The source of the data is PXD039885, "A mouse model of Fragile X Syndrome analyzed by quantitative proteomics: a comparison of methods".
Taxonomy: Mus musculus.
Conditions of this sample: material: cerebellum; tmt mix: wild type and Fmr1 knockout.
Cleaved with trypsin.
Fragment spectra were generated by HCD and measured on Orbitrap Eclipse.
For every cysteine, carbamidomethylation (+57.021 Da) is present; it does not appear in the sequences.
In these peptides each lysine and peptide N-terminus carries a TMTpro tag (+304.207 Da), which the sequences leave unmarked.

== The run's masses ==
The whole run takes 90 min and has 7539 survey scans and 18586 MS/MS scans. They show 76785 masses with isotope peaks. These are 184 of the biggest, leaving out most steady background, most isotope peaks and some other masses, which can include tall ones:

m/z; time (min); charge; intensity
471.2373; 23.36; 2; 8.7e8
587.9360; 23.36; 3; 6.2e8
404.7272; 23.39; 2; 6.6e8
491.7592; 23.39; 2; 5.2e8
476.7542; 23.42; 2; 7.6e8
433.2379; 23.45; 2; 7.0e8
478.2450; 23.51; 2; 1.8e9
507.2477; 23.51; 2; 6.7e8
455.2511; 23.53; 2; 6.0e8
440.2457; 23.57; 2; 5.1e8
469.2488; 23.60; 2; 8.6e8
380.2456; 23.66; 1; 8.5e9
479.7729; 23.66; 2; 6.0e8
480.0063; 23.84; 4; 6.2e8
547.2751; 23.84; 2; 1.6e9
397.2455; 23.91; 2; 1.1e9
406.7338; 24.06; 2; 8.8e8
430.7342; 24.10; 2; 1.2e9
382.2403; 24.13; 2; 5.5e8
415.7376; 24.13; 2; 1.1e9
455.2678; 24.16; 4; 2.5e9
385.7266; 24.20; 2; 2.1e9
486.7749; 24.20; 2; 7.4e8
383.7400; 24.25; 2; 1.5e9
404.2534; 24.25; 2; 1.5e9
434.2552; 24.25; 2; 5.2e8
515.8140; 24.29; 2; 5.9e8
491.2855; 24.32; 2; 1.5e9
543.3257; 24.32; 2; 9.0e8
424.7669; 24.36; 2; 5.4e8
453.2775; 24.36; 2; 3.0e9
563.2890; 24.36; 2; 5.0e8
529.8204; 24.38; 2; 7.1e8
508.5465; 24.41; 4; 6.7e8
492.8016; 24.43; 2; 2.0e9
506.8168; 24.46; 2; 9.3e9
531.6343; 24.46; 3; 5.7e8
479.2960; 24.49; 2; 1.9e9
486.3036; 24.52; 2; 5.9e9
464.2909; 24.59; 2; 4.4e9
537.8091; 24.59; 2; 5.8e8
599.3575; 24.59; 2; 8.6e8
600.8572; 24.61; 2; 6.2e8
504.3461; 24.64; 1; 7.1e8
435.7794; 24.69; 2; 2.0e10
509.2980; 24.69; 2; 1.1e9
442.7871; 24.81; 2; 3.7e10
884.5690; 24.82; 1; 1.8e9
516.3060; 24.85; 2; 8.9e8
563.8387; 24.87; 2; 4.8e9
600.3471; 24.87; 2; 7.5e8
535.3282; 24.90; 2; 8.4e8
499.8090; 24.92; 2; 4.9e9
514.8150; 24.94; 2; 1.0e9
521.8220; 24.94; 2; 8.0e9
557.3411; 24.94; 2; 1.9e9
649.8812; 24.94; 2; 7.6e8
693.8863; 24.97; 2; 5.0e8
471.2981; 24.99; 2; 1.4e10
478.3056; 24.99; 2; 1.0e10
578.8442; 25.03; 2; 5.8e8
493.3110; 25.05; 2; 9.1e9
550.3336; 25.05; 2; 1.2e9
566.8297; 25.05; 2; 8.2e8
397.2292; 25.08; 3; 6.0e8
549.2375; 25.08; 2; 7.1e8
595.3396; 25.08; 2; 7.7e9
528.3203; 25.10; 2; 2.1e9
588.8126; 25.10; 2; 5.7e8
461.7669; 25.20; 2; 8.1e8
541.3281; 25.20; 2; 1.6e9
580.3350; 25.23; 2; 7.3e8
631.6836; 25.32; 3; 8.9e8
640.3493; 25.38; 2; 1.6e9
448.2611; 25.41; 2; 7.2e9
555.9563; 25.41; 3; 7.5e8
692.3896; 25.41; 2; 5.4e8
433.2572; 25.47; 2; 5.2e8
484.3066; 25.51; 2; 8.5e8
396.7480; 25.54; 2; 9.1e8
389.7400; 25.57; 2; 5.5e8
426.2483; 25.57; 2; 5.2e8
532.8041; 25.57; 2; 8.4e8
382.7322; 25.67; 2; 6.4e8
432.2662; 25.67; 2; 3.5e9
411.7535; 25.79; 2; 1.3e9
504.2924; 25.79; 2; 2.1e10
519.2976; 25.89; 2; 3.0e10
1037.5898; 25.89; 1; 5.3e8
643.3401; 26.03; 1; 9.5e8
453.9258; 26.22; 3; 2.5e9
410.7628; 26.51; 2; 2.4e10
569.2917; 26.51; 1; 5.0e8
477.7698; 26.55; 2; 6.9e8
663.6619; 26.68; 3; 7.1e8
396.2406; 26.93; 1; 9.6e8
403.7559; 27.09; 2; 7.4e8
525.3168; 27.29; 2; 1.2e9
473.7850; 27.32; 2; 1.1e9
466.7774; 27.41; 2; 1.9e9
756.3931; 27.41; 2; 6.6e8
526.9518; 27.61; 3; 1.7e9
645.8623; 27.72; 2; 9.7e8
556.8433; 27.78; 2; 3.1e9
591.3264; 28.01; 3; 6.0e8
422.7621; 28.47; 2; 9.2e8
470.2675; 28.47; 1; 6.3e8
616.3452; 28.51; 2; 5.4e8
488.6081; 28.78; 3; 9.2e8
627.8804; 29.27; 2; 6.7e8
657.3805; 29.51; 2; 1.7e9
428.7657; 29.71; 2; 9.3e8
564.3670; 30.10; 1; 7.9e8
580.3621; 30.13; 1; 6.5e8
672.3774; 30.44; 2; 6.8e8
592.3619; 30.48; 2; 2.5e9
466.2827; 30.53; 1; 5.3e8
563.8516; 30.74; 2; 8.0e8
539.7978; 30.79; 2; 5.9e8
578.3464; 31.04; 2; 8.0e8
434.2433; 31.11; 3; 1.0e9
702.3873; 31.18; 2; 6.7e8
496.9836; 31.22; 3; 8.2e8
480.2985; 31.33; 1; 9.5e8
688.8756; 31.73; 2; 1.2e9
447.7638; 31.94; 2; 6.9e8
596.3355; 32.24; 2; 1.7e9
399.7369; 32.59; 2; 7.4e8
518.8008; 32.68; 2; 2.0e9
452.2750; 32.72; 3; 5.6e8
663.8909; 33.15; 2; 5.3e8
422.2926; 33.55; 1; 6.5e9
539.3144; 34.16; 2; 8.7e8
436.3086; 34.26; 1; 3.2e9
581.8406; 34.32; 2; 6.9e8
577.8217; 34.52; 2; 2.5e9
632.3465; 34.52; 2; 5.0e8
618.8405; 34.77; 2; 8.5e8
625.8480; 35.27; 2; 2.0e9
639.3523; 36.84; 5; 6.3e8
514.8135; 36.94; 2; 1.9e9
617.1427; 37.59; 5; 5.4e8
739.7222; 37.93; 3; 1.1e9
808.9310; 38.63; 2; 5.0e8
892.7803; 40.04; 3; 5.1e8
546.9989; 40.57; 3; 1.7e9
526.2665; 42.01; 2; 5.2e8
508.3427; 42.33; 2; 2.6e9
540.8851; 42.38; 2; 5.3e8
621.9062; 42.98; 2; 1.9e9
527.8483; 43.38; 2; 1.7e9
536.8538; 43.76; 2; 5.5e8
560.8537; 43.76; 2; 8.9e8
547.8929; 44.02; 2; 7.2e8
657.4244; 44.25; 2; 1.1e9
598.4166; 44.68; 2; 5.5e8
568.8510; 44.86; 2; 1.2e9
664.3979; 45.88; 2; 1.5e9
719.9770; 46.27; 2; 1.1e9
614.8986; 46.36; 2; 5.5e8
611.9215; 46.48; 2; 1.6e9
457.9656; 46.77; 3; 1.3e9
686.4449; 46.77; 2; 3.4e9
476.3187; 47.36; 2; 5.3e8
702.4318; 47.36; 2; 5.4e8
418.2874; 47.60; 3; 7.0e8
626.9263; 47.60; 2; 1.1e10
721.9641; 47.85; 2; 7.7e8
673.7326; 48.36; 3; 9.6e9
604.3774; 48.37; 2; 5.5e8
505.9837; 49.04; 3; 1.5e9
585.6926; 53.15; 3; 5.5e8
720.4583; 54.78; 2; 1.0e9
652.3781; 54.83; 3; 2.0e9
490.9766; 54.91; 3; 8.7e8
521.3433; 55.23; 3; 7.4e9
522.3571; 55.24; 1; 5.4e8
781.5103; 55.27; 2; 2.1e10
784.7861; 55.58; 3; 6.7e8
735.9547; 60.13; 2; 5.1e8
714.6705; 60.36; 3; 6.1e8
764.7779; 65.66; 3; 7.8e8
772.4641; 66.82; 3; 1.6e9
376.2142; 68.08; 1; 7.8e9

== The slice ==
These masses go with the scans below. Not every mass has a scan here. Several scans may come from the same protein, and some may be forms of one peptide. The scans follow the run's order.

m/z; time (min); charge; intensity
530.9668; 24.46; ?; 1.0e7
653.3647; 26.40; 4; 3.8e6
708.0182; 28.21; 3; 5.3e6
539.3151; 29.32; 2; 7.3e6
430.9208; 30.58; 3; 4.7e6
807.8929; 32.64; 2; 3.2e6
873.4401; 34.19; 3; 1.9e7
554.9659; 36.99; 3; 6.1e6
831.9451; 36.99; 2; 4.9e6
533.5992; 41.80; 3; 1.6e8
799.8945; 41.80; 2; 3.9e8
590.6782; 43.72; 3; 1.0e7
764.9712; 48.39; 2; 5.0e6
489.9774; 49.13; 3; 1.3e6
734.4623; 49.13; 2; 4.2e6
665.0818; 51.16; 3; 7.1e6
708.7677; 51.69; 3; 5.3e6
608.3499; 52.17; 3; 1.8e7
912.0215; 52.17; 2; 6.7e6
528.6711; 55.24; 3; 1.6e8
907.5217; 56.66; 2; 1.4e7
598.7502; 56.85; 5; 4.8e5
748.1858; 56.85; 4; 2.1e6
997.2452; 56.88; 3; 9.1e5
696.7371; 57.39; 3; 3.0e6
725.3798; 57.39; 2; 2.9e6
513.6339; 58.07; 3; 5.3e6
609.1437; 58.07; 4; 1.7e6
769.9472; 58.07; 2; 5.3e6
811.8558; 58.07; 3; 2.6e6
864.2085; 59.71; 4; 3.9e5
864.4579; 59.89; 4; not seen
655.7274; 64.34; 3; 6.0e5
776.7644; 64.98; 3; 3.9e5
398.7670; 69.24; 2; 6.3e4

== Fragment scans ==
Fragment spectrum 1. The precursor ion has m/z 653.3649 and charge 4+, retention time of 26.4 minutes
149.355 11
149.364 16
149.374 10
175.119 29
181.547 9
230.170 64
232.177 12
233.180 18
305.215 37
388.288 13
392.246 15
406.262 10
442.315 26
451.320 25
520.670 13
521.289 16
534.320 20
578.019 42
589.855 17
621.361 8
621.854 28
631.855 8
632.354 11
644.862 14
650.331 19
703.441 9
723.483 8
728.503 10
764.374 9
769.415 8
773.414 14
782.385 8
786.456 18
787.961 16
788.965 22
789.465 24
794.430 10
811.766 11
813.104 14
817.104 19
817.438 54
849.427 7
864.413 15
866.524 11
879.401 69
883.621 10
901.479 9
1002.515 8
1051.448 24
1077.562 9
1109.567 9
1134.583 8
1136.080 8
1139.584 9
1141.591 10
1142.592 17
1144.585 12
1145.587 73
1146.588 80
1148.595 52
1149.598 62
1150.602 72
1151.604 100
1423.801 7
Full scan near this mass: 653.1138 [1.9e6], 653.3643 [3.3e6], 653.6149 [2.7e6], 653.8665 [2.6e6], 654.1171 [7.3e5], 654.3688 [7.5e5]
Peak annotations: {"y_1": 451.32, "y_2": 883.62, "y_2^2": 442.32, "y_5^3": 520.67, "y_7^2": 866.52, "y_7^3": 578.02, "b_1": 392.25, "b_2": 521.29, "b_3": 650.33, "b_5": 764.37, "b_6": 879.40, "b_8": 1051.45, "b_11^2": 864.41, "whole tag": 305.22}
Assignment: SEEGGDGDEKDKK
Estimated confidence: almost certain, 99%
Runners-up: none in contention
From: Plasma membrane calcium-transporting ATPase 1 (Atp2b1, G5E829)

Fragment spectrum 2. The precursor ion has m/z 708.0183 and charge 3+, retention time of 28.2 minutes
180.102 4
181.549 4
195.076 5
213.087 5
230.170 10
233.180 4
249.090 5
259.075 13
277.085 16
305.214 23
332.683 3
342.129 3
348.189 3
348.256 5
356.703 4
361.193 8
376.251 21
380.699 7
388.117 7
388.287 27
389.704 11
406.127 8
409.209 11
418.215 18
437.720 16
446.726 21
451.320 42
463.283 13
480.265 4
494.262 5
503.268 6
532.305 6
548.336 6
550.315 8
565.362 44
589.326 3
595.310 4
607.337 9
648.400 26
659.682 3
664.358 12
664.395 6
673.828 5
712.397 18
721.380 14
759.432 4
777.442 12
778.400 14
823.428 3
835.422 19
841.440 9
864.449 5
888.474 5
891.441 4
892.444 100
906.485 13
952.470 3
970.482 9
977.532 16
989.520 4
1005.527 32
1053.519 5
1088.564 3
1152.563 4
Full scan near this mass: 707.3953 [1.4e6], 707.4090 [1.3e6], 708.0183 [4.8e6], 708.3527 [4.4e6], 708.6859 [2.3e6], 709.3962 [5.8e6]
Peak annotations: {"y_1": 451.32, "y_2": 565.36, "y_3": 712.40, "y_3^2": 356.70, "y_4": 841.44, "y_5": 970.48, "b_1": 376.25, "b_2": 463.28, "b_3": 550.32, "b_4": 607.34, "b_5": 664.36, "b_6": 721.38, "b_7": 778.40, "b_8": 835.42, "b_9": 892.44, "b_10": 1005.53, "b_11": 1152.56, "y_2-NH3": 548.34, "y_3-CH4SO": 648.40, "y_3-NH3^2": 348.19, "y_4-CH4SO": 777.44, "y_4-H2O": 823.43, "y_5-CH4SO": 906.49, "y_5-H2O": 952.47, "y_6-CH4SO": 1053.52, "b_3-H2O": 532.31, "b_4-H2O": 589.33, "b_11-CH4SO": 1088.56, "a_1": 348.26, "a_9": 864.45, "a_10": 977.53, "int M[+15.9949]E-CO": 249.09, "int M[+15.9949]E-H2O": 259.08, "int M[+15.9949]E": 277.09, "int M[+15.9949]EE-H2O": 388.12, "int M[+15.9949]EE": 406.13, "whole tag": 305.21}
Assignment: ASSGGGGGGLM[+15.9949]EEM[+15.9949]NK
Estimated confidence: almost certain, 99%
Runners-up: none in contention
From: Ena/VASP-like protein (Evl, P70429)

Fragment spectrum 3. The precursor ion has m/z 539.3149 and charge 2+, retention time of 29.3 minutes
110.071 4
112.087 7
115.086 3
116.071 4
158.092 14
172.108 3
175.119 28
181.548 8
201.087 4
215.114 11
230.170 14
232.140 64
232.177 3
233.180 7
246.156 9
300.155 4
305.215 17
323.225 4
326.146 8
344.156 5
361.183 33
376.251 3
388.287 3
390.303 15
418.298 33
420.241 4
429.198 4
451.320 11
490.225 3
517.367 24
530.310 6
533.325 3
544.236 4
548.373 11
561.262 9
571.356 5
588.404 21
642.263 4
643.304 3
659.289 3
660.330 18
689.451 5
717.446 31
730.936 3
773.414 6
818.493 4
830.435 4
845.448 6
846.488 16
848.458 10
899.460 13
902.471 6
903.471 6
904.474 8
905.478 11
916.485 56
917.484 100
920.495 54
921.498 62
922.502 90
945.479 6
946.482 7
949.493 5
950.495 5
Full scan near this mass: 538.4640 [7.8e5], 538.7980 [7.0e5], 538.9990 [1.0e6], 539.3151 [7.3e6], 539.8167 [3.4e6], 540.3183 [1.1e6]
Peak annotations: {"y_1": 175.12, "y_2": 232.14, "y_3": 361.18, "y_4": 490.23, "y_5": 561.26, "y_6": 660.33, "b_1": 418.30, "b_2": 517.37, "b_3": 588.40, "b_4": 717.45, "b_5": 846.49, "y_1-NH3": 158.09, "y_2-NH3": 215.11, "y_3-NH3": 344.16, "y_5-NH3": 544.24, "y_6-NH3": 643.30, "a_1": 390.30, "a_4": 689.45, "a_5": 818.49, "p-H2O^2": 530.31, "int VAE": 300.16, "int VAEE": 429.20, "R-NH3 immonium": 112.09, "whole tag": 305.22}
Assignment: IVAEEGR
Estimated confidence: almost certain, 99%
Runners-up: none in contention
From: S phase cyclin A-associated protein in the ER (Scaper, F8VQ70)

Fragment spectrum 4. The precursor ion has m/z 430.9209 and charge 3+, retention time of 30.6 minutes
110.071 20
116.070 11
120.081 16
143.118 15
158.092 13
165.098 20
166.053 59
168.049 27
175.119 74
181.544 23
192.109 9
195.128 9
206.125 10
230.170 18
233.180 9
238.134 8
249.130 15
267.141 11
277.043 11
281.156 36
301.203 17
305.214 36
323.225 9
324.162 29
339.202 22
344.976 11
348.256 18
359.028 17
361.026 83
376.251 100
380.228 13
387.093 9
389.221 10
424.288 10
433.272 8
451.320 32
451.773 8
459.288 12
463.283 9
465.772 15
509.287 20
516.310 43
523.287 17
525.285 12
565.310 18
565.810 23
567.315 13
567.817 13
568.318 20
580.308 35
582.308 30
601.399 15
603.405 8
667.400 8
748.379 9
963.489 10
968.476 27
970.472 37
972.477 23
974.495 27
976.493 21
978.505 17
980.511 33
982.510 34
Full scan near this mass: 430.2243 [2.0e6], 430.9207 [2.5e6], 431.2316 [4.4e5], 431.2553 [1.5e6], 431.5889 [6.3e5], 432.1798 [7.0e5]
Peak annotations: none
Assignment: unknown

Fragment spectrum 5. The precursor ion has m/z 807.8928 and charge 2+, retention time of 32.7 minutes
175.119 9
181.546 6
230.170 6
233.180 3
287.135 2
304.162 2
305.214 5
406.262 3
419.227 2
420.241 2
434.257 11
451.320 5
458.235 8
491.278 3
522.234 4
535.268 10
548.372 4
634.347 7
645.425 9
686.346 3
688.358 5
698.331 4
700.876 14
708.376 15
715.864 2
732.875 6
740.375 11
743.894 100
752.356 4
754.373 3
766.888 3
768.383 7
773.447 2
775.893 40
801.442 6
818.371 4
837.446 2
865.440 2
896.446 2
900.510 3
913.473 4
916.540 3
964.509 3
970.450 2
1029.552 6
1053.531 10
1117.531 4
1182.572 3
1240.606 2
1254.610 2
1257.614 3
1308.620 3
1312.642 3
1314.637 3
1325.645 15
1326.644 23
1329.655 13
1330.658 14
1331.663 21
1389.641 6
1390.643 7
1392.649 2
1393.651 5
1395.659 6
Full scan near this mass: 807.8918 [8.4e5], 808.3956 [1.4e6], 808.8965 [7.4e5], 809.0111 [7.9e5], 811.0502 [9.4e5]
Peak annotations: {"y_1": 175.12, "y_2": 304.16, "y_4": 522.23, "b_1": 434.26, "b_2": 491.28, "b_4": 752.36, "b_5": 865.44, "b_6": 964.51, "y_2-NH3": 287.14, "y_4-CH4SO": 458.24, "y_6-CH4SO": 686.35, "y_8-CH4SO": 913.47, "y_10-CH4SO": 1117.53, "b_4-CH4SO": 688.36, "b_5-CH4SO": 801.44, "b_6-CH4SO": 900.51, "b_7-CH4SO": 1029.55, "a_1": 406.26, "a_5": 837.45, "p-CH4SO^2": 775.89, "whole tag": 305.21}
Assignment: EGM[+15.9949]NIVEAM[+15.9949]ER
Estimated confidence: highly likely, 90%
Runners-up: none in contention
From: Peptidyl-prolyl cis-trans isomerase A (Ppia, P17742)

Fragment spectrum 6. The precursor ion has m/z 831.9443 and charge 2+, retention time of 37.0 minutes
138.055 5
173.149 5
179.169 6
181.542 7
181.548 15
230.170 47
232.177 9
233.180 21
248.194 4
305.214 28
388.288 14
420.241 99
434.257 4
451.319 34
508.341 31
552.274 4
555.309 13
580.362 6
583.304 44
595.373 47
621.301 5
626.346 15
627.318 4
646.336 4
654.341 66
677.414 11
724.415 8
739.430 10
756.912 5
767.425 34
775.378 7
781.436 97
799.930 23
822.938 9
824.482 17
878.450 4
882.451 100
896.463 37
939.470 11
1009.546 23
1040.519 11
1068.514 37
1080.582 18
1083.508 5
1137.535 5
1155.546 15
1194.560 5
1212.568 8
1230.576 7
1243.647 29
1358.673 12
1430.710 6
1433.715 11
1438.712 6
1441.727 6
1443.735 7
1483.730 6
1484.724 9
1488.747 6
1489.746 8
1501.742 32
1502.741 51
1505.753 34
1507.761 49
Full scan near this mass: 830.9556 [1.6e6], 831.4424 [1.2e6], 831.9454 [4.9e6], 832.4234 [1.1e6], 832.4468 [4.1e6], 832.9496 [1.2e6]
Peak annotations: {"y_1": 451.32, "y_2": 508.34, "y_3": 595.37, "y_4": 724.42, "y_5": 781.44, "y_6": 896.46, "y_7": 1009.55, "y_8": 1080.58, "y_9": 1243.65, "b_1": 420.24, "b_2": 583.30, "b_3": 654.34, "b_4": 767.43, "b_5": 882.45, "b_6": 939.47, "b_7": 1068.51, "b_8": 1155.55, "b_9": 1212.57, "y_6-H2O": 878.45, "b_8-H2O": 1137.54, "b_9-H2O": 1194.56, "a_2": 555.31, "a_3": 626.35, "a_4": 739.43, "a_7": 1040.52, "p-H2O^2": 822.94, "whole tag": 305.21}
Assignment: DYALDGESGK
Estimated confidence: almost certain, 99%
Runners-up: none in contention
From: Signal recognition particle subunit SRP68 (Srp68, Q8BMA6)

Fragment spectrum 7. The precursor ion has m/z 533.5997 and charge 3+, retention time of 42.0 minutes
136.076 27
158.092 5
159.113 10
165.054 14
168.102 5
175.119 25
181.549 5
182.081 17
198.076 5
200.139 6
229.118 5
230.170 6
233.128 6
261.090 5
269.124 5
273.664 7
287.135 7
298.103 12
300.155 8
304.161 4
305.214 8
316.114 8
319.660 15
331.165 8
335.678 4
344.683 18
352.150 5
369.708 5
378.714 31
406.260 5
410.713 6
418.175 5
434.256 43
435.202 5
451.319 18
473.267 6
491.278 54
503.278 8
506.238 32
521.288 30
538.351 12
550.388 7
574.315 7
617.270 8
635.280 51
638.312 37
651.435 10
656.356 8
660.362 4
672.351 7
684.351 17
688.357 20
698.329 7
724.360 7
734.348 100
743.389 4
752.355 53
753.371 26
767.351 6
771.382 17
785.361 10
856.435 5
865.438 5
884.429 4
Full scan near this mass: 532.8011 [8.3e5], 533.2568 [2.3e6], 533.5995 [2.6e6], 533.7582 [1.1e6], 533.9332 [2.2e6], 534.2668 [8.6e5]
Compared with scan 5, the neutral mass is about 15.99 Da lighter. Recurring here: that scan's b_1, b_2, b_4, b_5, y_1 and y_2. Shifted by that mass: that scan's y_4 to 506.24.
Peak annotations: {"y_1": 175.12, "y_2": 304.16, "y_3": 435.20, "y_4": 506.24, "y_5": 635.28, "y_6": 734.35, "b_1": 434.26, "b_2": 491.28, "b_3": 638.31, "b_4": 752.36, "b_5": 865.44, "y_1-NH3": 158.09, "y_2-NH3": 287.14, "y_3-NH3": 418.18, "y_5-H2O": 617.27, "b_2-H2O": 473.27, "b_3-CH4SO": 574.32, "b_4-CH4SO": 688.36, "a_1": 406.26, "a_4": 724.36, "int VE": 229.12, "int ME": 261.09, "int VEA": 300.16, "whole tag": 305.21}
Assignment: EGM[+15.9949]NIVEAMER
Estimated confidence: almost certain, 99%
Runners-up: none in contention
From: Peptidyl-prolyl cis-trans isomerase A (Ppia, P17742)

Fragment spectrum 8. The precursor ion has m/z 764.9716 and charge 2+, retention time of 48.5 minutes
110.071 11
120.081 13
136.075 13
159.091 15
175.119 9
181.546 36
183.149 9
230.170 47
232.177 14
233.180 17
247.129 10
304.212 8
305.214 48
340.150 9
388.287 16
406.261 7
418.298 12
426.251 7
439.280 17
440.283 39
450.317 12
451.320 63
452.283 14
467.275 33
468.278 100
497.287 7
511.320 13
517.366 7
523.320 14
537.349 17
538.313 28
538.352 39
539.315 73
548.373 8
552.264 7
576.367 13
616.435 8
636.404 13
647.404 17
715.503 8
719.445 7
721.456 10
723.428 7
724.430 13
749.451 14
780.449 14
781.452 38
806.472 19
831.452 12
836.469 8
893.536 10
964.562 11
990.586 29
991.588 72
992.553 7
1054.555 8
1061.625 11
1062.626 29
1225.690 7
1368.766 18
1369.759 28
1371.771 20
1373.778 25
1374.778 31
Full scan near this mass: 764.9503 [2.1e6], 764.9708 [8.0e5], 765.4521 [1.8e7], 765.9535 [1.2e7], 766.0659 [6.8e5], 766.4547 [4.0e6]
Peak annotations: {"y_1": 451.32, "y_5": 893.54, "b_1": 452.28, "b_2": 523.32, "b_3": 636.40, "b_4-H2O": 719.45, "F immonium": 120.08, "whole tag": 305.21}
Assignment: FAITLNNK
Estimated confidence: highly likely, 90%
Runners-up: none in contention
From: F-box only protein 7 (Fbxo7, Q3U7U3)
Another precursor seems to contribute: YAPLGWSK [z=2] - y_2 538.35, b_2 539.32, y_3 724.43, b_4 749.45, y_4 781.45, b_5 806.47, y_6 991.59, b_6 992.55, y_7 1062.63

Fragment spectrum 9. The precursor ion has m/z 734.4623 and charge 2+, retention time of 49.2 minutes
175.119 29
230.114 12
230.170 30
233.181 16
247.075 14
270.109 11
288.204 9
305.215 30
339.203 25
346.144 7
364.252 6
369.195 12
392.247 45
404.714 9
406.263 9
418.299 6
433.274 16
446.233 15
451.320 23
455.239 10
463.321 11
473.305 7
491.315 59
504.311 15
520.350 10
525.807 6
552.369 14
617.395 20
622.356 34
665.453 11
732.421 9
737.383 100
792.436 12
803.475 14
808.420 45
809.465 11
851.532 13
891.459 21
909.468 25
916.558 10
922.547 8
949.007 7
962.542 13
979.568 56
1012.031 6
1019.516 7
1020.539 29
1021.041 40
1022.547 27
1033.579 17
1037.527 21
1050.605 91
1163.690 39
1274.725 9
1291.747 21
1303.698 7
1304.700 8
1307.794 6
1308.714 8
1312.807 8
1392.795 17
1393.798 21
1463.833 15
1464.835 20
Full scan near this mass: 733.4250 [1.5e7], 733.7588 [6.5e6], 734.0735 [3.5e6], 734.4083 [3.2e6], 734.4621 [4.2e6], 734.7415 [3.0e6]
Peak annotations: {"y_1": 451.32, "y_2": 552.37, "y_3": 665.45, "y_4": 851.53, "b_1": 433.27, "b_2": 504.31, "b_3": 617.40, "b_4": 803.48, "b_5": 916.56, "whole tag": 305.22}
Assignment: QALWLTK
Estimated confidence: highly likely, 90%
Runners-up: none in contention
From: Large ribosomal subunit protein mL37 (Mrpl37, Q921S7)

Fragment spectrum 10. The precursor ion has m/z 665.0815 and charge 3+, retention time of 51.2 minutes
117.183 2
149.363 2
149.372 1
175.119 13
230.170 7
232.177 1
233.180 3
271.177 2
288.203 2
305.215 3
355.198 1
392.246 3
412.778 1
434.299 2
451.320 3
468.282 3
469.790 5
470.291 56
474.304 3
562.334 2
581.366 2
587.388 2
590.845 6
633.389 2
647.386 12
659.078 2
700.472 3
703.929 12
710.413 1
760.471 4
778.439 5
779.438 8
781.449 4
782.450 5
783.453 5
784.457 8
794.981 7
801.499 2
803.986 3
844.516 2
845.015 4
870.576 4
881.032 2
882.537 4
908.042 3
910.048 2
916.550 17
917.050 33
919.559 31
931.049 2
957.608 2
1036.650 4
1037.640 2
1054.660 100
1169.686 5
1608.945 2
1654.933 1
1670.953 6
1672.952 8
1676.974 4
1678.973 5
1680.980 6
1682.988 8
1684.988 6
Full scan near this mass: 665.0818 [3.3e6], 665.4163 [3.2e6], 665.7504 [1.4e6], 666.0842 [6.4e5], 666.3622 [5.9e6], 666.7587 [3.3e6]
Peak annotations: {"y_1": 175.12, "y_2": 288.20, "y_4": 474.30, "y_5": 587.39, "y_6": 700.47, "y_8": 870.58, "y_9": 957.61, "y_10": 1054.66, "y_11": 1169.69, "y_12^2": 801.50, "b_1": 392.25, "b_2^2": 412.78, "b_3^2": 470.29, "b_5^2": 562.33, "b_6^2": 590.85, "b_7^2": 647.39, "b_8^2": 703.93, "b_9^2": 760.47, "b_10^2": 803.99, "y_2-NH3": 271.18, "y_10-H2O": 1036.65, "y_10-NH3": 1037.64, "b_10-H2O^2": 794.98, "b_11-H2O^2": 844.52, "b_11-NH3^2": 845.02, "p-H2O^3": 659.08, "int PSGL": 355.20, "int PSGLL": 468.28, "int PSGLLI": 581.37, "whole tag": 305.22}
Assignment: SKDPSGLLISVIR
Estimated confidence: almost certain, 99%
Runners-up: none in contention
From: Exocyst complex component 4 (Exoc4, O35382)

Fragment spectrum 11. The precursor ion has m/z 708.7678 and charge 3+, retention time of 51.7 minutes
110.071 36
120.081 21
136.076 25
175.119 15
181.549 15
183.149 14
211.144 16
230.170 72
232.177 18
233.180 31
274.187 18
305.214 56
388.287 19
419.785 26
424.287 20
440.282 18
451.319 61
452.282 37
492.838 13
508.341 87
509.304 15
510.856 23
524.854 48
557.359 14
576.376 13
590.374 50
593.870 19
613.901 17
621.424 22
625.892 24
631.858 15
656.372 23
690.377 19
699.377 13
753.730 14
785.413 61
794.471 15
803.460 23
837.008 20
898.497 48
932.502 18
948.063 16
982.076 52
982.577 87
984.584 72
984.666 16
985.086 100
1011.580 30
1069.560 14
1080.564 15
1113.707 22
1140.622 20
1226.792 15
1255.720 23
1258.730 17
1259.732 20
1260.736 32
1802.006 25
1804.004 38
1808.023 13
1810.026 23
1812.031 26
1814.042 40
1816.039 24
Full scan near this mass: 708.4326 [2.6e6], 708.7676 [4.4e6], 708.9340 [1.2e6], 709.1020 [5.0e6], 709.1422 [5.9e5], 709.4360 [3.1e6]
Peak annotations: {"y_1": 451.32, "y_3": 984.67, "y_3^2": 492.84, "y_4": 1113.71, "y_4^2": 557.36, "y_5": 1226.79, "y_5^2": 613.90, "y_9^2": 837.01, "b_1": 452.28, "b_2": 509.30, "b_3": 656.37, "b_4": 785.41, "b_5": 898.50, "b_6": 1011.58, "b_7": 1140.62, "a_1": 424.29, "F immonium": 120.08, "whole tag": 305.21}
Assignment: FGFEIIETKK
Estimated confidence: almost certain, 99%
Runners-up: none in contention
From: N-alpha-acetyltransferase 50 (Naa50, Q6PGB6)

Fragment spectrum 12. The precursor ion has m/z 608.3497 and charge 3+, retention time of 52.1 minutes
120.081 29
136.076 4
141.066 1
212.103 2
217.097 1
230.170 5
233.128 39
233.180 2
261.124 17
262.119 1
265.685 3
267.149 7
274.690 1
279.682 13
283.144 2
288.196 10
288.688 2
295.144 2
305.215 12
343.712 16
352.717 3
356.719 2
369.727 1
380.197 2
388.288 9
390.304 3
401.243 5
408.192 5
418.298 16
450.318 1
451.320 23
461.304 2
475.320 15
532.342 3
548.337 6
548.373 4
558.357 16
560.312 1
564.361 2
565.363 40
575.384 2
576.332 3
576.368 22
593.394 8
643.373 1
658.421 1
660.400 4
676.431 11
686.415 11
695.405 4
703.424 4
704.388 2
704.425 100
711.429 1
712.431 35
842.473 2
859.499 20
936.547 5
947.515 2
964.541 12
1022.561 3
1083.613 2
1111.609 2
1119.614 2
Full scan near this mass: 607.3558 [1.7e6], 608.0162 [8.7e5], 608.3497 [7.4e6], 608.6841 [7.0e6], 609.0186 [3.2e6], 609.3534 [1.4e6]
Peak annotations: {"y_1": 451.32, "y_2": 565.36, "y_3": 712.43, "y_3^2": 356.72, "y_4": 859.50, "y_5": 1022.56, "y_6": 1119.61, "y_6^2": 560.31, "b_1": 418.30, "b_2": 475.32, "b_3": 576.37, "b_4": 704.43, "b_6": 964.54, "b_7": 1111.61, "y_2-NH3": 548.34, "y_3-NH3": 695.41, "y_4-NH3": 842.47, "b_3-H2O": 558.36, "b_4-H2O": 686.42, "b_6-NH3": 947.52, "a_1": 390.30, "a_3": 548.37, "a_4": 676.43, "a_6": 936.55, "a_7": 1083.61, "int PY-CO": 233.13, "int PY": 261.12, "int FN": 262.12, "int FF-CO": 267.15, "int FF": 295.14, "int PYF": 408.19, "F immonium": 120.08, "Y immonium": 136.08, "whole tag": 305.22}
Assignment: LGTQPYFFNK
Estimated confidence: almost certain, 99%
Runners-up: none in contention
From: Metaxin-2 (Mtx2, O88441)

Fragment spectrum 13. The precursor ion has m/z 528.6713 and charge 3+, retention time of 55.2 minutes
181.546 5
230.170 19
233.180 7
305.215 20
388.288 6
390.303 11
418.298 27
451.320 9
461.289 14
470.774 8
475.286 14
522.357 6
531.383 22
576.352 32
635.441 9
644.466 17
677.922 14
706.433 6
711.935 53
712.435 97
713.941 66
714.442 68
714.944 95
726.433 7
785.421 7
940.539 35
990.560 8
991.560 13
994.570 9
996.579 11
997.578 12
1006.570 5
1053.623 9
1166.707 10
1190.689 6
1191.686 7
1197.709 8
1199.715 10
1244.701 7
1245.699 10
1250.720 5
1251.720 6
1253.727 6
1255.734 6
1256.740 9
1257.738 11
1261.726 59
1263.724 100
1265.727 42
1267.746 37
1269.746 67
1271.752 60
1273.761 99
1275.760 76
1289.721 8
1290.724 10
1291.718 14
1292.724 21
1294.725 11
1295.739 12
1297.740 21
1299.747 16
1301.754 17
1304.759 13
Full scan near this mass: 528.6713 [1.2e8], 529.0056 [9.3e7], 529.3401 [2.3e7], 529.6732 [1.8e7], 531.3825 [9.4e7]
Peak annotations: none
Assignment: none found

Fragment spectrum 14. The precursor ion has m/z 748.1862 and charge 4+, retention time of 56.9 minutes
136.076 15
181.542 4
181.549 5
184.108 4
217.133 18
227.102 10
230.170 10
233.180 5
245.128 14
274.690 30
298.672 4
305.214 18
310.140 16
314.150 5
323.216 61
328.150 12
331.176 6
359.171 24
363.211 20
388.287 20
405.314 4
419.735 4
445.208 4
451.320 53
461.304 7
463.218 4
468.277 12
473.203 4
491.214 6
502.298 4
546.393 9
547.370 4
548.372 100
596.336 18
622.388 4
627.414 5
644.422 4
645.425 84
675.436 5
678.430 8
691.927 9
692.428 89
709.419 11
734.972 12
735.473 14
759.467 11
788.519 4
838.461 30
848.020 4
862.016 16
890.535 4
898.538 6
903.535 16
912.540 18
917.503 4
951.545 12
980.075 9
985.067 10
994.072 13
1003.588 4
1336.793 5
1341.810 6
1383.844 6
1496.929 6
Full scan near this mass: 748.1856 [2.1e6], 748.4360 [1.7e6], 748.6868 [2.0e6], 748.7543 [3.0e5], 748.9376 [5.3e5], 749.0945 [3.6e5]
Peak annotations: {"y_1": 451.32, "y_2": 548.37, "y_2^2": 274.69, "y_3": 645.43, "y_3^2": 323.22, "y_4": 759.47, "y_6": 1003.59, "y_6^2": 502.30, "b_1": 468.28, "b_2": 596.34, "b_3": 709.42, "b_4": 838.46, "b_5": 951.55, "b_6": 1383.84, "b_6^2": 692.43, "b_7": 1496.93, "b_9^2": 862.02, "b_10^2": 912.54, "b_11^2": 994.07, "y_3-H2O": 627.41, "b_10-H2O^2": 903.54, "b_11-H2O^2": 985.07, "int PF-CO": 217.13, "int PE": 227.10, "int PF": 245.13, "int PET-H2O": 310.14, "int PET": 328.15, "int PFN": 359.17, "int PETY": 491.21, "int IK": 546.39, "int EIK": 675.44, "int LEIK": 788.52, "Y immonium": 136.08, "whole tag": 305.21}
Assignment: YQLEIKIPETYPFNPPK
Estimated confidence: almost certain, 99%
Runners-up: none in contention
From: Ubiquitin-conjugating enzyme E2 K (Ube2k, P61087)

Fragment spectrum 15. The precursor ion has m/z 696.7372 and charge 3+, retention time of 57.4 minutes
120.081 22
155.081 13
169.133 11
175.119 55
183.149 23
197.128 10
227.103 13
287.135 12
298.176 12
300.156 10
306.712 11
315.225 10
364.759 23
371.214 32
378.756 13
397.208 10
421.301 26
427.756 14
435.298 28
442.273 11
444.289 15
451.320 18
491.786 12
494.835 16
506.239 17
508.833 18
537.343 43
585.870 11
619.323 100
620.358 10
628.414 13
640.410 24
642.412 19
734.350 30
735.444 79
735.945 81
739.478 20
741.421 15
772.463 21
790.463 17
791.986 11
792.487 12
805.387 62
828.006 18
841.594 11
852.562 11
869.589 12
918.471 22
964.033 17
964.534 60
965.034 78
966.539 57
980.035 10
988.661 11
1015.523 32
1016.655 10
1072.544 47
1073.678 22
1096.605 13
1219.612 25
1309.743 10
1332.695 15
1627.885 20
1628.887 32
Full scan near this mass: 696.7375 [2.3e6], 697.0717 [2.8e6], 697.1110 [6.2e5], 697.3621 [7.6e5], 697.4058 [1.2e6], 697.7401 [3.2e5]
Peak annotations: {"y_1": 175.12, "y_4": 506.24, "y_5": 619.32, "y_6": 734.35, "y_7": 805.39, "y_8": 918.47, "y_9": 1015.52, "y_10": 1072.54, "y_11": 1219.61, "y_12": 1332.70, "y_15": 1627.89, "b_4^2": 378.76, "b_5": 869.59, "b_5^2": 435.30, "b_6": 1016.66, "b_6^2": 508.83, "b_7": 1073.68, "b_7^2": 537.34, "b_8^2": 585.87, "b_9^2": 642.41, "b_11^2": 735.44, "b_12^2": 791.99, "y_2-NH3": 287.14, "b_3-NH3": 640.41, "b_4-NH3": 739.48, "b_5-NH3": 852.56, "a_5": 841.59, "a_6": 988.66, "int GP": 155.08, "int PV-CO": 169.13, "int PV": 197.13, "int IAD": 300.16, "int PIAD": 397.21, "F immonium": 120.08, "b_11^2 13C": 735.95, "b_12^2 13C": 792.49, "y_15 13C": 1628.89}
Assignment: RPVVLFGPIADIAMER
Estimated confidence: almost certain, 99%
Runners-up: none in contention
From: Tight junction protein 2 (Tjp2, Q9Z0U1)

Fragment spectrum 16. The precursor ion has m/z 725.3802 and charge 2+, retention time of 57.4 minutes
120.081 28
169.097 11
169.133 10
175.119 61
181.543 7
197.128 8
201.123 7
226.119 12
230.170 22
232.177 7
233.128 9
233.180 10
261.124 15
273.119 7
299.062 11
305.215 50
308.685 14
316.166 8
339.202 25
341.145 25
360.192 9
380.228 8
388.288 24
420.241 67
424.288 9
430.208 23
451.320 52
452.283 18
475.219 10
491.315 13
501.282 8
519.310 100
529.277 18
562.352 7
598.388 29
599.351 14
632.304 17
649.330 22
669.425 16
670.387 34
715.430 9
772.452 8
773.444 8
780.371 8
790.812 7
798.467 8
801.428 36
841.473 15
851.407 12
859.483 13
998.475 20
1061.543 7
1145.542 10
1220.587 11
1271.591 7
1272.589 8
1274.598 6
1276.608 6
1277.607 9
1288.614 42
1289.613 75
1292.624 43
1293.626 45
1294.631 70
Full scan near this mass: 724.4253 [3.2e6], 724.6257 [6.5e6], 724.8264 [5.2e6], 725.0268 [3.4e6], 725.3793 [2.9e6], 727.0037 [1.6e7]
Peak annotations: {"y_1": 175.12, "y_5": 649.33, "y_6": 780.37, "y_7": 851.41, "y_8": 998.48, "b_1": 452.28, "b_2": 599.35, "b_3": 670.39, "b_4": 801.43, "b_6": 1061.54, "y_2-NH3": 273.12, "y_5-NH3": 632.30, "y_5-H2O^2": 316.17, "a_1": 424.29, "int PYV": 360.19, "int PYVD": 475.22, "F immonium": 120.08, "whole tag": 305.22}
Assignment: FFAMPYVDR
Estimated confidence: almost certain, 99%
Runners-up: none in contention
From: Large ribosomal subunit protein uL29m (Mrpl47, Q8K2Y7)

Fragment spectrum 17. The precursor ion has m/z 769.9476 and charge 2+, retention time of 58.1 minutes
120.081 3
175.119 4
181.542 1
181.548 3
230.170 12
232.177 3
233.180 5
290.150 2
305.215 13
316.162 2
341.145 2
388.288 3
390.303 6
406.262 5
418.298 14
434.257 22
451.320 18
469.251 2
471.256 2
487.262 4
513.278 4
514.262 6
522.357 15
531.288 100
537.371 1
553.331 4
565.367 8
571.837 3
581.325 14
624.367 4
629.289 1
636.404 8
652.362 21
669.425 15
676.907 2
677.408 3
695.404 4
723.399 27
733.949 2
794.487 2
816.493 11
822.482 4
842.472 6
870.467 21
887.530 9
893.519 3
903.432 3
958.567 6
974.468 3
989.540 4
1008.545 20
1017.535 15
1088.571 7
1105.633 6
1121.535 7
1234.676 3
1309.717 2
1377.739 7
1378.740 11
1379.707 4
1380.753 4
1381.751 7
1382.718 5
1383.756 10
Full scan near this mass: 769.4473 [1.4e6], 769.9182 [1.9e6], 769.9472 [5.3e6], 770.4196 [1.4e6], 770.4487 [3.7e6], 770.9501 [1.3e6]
Peak annotations: {"y_1": 451.32, "y_2": 522.36, "y_3": 669.43, "y_4": 816.49, "y_5": 887.53, "y_6": 958.57, "y_7": 1105.63, "b_1": 434.26, "b_2": 581.33, "b_3": 652.36, "b_4": 723.40, "b_5": 870.47, "b_6": 1017.54, "b_7": 1088.57, "a_1": 406.26, "a_3": 624.37, "a_4": 695.40, "a_5": 842.47, "a_6": 989.54, "int FAA": 290.15, "F immonium": 120.08, "whole tag": 305.22}
Assignment: EFAAFFAK
Estimated confidence: almost certain, 99%
Runners-up: none in contention
From: Exocyst complex component 4 (Exoc4, O35382)

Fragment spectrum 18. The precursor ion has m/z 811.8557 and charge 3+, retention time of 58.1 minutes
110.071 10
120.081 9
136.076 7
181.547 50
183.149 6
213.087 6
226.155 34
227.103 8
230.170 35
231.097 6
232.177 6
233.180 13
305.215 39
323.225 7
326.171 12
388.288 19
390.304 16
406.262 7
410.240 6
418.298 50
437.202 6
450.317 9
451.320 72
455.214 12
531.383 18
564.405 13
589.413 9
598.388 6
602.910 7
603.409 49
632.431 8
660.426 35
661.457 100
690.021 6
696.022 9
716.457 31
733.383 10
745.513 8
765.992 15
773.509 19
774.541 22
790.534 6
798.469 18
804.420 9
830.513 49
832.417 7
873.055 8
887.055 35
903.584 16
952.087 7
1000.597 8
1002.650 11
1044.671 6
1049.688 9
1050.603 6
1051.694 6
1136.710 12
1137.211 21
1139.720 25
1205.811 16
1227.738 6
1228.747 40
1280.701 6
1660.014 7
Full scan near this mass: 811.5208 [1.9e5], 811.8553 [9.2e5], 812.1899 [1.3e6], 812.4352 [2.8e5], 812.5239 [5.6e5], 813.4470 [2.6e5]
Peak annotations: {"y_1": 451.32, "y_2": 564.41, "y_3": 661.46, "y_4": 774.54, "y_5": 903.58, "y_6": 1002.65, "y_8": 1228.75, "y_11^2": 952.09, "b_1": 418.30, "b_2": 531.38, "b_3": 660.43, "b_4": 773.51, "b_5": 1205.81, "b_5^2": 603.41, "b_7^2": 716.46, "b_8^2": 765.99, "b_9": 1660.01, "b_9^2": 830.51, "b_10^2": 887.06, "a_1": 390.30, "a_3": 632.43, "a_4": 745.51, "int PE": 227.10, "int PEV": 326.17, "int PEVE": 455.21, "whole tag": 305.22}
Assignment: LLEIKPEVELPLK
Estimated confidence: almost certain, 99%
Runners-up: none in contention
From: Zinc finger protein DPF3 (Dpf3, P58269)

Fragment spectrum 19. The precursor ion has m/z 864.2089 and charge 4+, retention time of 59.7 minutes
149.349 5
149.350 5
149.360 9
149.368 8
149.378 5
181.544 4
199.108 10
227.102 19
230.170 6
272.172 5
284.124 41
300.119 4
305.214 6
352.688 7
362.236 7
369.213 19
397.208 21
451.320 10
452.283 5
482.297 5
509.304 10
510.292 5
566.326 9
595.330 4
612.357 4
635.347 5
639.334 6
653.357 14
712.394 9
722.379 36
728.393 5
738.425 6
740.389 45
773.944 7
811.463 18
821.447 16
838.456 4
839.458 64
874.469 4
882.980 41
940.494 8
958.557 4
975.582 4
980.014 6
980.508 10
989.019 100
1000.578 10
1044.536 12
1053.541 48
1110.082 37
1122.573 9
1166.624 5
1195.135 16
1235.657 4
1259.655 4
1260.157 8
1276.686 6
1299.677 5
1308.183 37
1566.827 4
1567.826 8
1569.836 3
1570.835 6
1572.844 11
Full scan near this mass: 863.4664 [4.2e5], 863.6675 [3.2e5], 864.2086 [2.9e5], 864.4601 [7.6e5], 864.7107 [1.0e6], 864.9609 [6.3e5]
Peak annotations: {"y_2": 272.17, "y_5": 612.36, "y_8": 975.58, "y_14^2": 738.43, "y_15^2": 773.94, "y_17^2": 882.98, "y_18^2": 940.49, "y_19^2": 989.02, "y_20^2": 1053.54, "y_21^2": 1110.08, "y_22^2": 1166.62, "y_23^2": 1195.14, "y_24^2": 1259.66, "y_25^2": 1308.18, "b_1": 362.24, "b_2": 509.30, "b_3": 566.33, "b_4": 653.36, "b_5": 740.39, "b_6": 839.46, "b_9": 1122.57, "b_10": 1235.66, "y_5-NH3": 595.33, "y_8-NH3": 958.56, "y_17-NH3^2": 874.47, "y_19-H2O^2": 980.01, "y_19-NH3^2": 980.51, "y_20-H2O^2": 1044.54, "y_25-NH3^2": 1299.68, "b_4-H2O": 635.35, "b_5-H2O": 722.38, "b_6-H2O": 821.45, "a_5": 712.39, "a_6": 811.46, "int PE-CO": 199.11, "int PE": 227.10, "int PEG": 284.12, "int PDS": 300.12, "int PEGL": 397.21, "int PEGLI": 510.29, "int PEGLIE": 639.33, "whole tag": 305.21, "y_24^2 13C": 1260.16}
Assignment: GFGSSVPEGLIEPDSMASAASALHLLSPRPR
Estimated confidence: almost certain, 99%
Runners-up: none in contention
From: Enhancer of mRNA-decapping protein 4 (Edc4, G5E896)

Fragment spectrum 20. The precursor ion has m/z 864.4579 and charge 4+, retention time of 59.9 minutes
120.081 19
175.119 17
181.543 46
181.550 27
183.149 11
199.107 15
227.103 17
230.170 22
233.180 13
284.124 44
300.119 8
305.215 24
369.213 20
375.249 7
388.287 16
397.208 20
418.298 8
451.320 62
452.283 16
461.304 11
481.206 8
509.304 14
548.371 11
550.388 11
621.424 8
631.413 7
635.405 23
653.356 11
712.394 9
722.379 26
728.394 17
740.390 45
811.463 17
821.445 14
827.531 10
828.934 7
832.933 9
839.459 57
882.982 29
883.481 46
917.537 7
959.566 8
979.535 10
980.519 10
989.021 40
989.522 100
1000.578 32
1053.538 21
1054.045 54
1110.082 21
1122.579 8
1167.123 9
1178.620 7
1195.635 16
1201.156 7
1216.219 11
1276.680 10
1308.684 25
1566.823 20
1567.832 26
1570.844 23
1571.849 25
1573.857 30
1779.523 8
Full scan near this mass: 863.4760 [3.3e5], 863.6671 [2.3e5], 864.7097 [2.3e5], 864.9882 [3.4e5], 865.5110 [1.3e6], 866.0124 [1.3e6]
Peak annotations: {"y_1": 175.12, "y_17^2": 882.98, "y_19^2": 989.02, "y_20^2": 1053.54, "y_21^2": 1110.08, "b_2": 509.30, "b_4": 653.36, "b_5": 740.39, "b_6": 839.46, "b_9": 1122.58, "b_5-H2O": 722.38, "b_6-H2O": 821.45, "a_5": 712.39, "a_6": 811.46, "int PEG": 284.12, "int PDS": 300.12, "int PEGL": 397.21, "F immonium": 120.08, "whole tag": 305.22, "y_17^2 13C": 883.48, "y_19^2 13C": 989.52, "y_20^2 13C": 1054.05}
Assignment: GFGSSVPEGLIEPDSMASAASALHLLSPRPR as its M+1 isotope
Estimated confidence: highly likely, 90%
Runners-up: none in contention
From: Enhancer of mRNA-decapping protein 4 (Edc4, G5E896)

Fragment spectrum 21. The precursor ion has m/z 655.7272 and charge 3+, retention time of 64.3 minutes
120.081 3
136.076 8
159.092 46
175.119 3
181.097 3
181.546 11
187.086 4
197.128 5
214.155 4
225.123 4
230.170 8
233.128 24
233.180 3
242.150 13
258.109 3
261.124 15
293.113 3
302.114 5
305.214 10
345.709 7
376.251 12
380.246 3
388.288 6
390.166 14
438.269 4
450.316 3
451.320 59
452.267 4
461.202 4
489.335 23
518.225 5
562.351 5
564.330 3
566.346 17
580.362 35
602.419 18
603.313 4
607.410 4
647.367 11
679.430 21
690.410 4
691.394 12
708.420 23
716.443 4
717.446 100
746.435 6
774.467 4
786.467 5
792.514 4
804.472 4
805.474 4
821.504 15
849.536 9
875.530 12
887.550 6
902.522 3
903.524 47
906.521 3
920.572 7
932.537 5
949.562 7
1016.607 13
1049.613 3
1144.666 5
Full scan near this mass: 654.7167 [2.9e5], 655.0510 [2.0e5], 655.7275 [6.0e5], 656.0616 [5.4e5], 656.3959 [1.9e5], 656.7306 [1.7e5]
Peak annotations: {"y_1": 451.32, "y_2": 580.36, "y_3": 708.42, "y_4": 821.50, "y_5": 949.56, "b_1": 376.25, "b_2": 489.34, "b_3": 602.42, "b_4": 717.45, "b_5": 903.52, "b_6": 1016.61, "b_7": 1144.67, "y_2-H2O": 562.35, "y_3-H2O": 690.41, "y_3-NH3": 691.39, "y_3-H2O^2": 345.71, "y_4-NH3": 804.47, "y_5-NH3": 932.54, "a_5": 875.53, "int IQ-CO": 214.16, "int IQ": 242.15, "int QE": 258.11, "int DW": 302.11, "W immonium": 159.09, "whole tag": 305.21}
Assignment: ALIDWIQLQEK
Estimated confidence: almost certain, 99%
Runners-up: none in contention
From: S phase cyclin A-associated protein in the ER (Scaper, F8VQ70)

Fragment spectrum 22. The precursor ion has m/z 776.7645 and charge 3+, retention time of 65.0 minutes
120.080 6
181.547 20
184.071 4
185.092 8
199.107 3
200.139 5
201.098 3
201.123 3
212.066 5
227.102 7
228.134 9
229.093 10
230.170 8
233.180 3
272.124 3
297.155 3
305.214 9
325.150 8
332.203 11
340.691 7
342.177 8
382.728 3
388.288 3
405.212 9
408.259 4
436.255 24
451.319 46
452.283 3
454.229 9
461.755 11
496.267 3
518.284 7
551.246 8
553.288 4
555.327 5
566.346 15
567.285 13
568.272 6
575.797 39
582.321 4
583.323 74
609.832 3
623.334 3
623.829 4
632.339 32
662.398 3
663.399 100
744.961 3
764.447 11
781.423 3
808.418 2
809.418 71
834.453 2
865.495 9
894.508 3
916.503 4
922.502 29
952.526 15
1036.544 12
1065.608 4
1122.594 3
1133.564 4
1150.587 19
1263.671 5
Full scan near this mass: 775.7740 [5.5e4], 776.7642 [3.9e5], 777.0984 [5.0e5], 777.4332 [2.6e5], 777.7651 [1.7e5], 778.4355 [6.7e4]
Peak annotations: {"y_1": 451.32, "y_2": 566.35, "y_3": 663.40, "y_3^2": 332.20, "y_4": 764.45, "y_4^2": 382.73, "y_5": 865.50, "y_6": 952.53, "y_7": 1065.61, "b_1": 436.26, "b_2": 583.32, "b_4": 809.42, "b_5": 922.50, "b_6": 1036.54, "b_7": 1150.59, "b_8": 1263.67, "b_7-NH3": 1133.56, "a_1": 408.26, "a_2": 555.33, "a_4": 781.42, "a_5": 894.51, "a_7": 1122.59, "int TP": 199.11, "int LN-CO": 200.14, "int NN-CO": 201.10, "int LS": 201.12, "int PE": 227.10, "int LN": 228.13, "int NN": 229.09, "int LNN": 342.18, "int PELN": 454.23, "int PELNN": 568.27, "F immonium": 120.08, "whole tag": 305.21}
Assignment: MFPELNNLLSTTPDK
Estimated confidence: almost certain, 99%
Runners-up: none in contention
From: Elongator complex protein 6 (Elp6, Q8BK75)

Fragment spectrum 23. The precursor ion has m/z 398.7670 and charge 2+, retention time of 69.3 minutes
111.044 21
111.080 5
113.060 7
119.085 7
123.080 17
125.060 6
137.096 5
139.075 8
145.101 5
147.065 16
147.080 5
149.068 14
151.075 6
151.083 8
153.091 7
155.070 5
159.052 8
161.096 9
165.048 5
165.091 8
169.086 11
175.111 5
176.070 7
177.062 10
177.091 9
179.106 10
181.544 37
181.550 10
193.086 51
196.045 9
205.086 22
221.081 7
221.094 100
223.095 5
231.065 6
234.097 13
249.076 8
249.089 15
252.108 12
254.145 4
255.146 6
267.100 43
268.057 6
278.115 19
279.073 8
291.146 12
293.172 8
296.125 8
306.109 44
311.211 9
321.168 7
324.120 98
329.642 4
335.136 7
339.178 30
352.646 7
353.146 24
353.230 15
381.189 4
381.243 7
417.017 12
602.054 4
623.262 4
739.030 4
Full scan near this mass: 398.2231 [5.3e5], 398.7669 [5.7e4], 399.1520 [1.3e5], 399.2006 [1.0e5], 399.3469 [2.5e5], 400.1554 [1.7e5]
Peak annotations: none
Assignment: unknown

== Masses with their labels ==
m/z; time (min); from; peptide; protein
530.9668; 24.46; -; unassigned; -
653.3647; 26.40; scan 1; SEEGGDGDEKDKK; Atp2b1
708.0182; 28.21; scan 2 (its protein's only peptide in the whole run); ASSGGGGGGLM[+15.9949]EEM[+15.9949]NK; Evl (rests on one peptide)
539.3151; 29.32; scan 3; IVAEEGR; Scaper
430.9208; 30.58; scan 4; unassigned; -
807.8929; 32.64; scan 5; EGM[+15.9949]NIVEAM[+15.9949]ER; Ppia
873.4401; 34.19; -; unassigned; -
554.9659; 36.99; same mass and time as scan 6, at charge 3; DYALDGESGK; Srp68
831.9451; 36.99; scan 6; DYALDGESGK; Srp68
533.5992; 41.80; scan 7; EGM[+15.9949]NIVEAMER; Ppia
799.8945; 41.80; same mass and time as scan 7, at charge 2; EGM[+15.9949]NIVEAMER; Ppia
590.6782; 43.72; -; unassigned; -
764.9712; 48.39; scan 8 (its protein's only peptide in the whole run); FAITLNNK; Fbxo7 (rests on one peptide)
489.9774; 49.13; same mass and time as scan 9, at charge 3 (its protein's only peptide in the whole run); QALWLTK; Mrpl37 (rests on one peptide)
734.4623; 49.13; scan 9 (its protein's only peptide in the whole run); QALWLTK; Mrpl37 (rests on one peptide)
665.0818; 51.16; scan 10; SKDPSGLLISVIR; Exoc4
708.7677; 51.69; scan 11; FGFEIIETKK; Naa50
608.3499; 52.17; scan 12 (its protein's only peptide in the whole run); LGTQPYFFNK; Mtx2 (rests on one peptide)
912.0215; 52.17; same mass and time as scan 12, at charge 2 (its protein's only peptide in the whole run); LGTQPYFFNK; Mtx2 (rests on one peptide)
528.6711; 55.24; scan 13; unassigned; -
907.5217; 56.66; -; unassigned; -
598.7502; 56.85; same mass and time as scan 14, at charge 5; YQLEIKIPETYPFNPPK; Ube2k
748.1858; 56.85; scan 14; YQLEIKIPETYPFNPPK; Ube2k
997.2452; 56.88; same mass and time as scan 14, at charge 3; YQLEIKIPETYPFNPPK; Ube2k
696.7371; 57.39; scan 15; RPVVLFGPIADIAMER; Tjp2
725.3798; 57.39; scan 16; FFAMPYVDR; Mrpl47
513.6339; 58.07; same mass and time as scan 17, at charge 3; EFAAFFAK; Exoc4
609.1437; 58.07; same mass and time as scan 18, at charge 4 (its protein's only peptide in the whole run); LLEIKPEVELPLK; Dpf3 (rests on one peptide)
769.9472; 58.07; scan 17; EFAAFFAK; Exoc4
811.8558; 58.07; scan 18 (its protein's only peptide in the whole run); LLEIKPEVELPLK; Dpf3 (rests on one peptide)
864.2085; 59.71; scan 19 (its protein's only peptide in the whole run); GFGSSVPEGLIEPDSMASAASALHLLSPRPR; Edc4 (rests on one peptide)
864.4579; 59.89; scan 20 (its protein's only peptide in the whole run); GFGSSVPEGLIEPDSMASAASALHLLSPRPR as its M+1 isotope; Edc4 (rests on one peptide)
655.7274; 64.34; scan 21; ALIDWIQLQEK; Scaper
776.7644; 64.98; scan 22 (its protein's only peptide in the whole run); MFPELNNLLSTTPDK; Elp6 (rests on one peptide)
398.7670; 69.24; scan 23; unassigned; -

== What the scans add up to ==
- Scans 3 and 21: 2 peptides of S phase cyclin A-associated protein in the ER (Scaper, F8VQ70). These scans cover residues 17-23 and 145-155 of its 1398 residues.
- Scans 10 and 17: 2 peptides of Exocyst complex component 4 (Exoc4, O35382). These scans cover residues 17-29 and 425-432 of its 975 residues.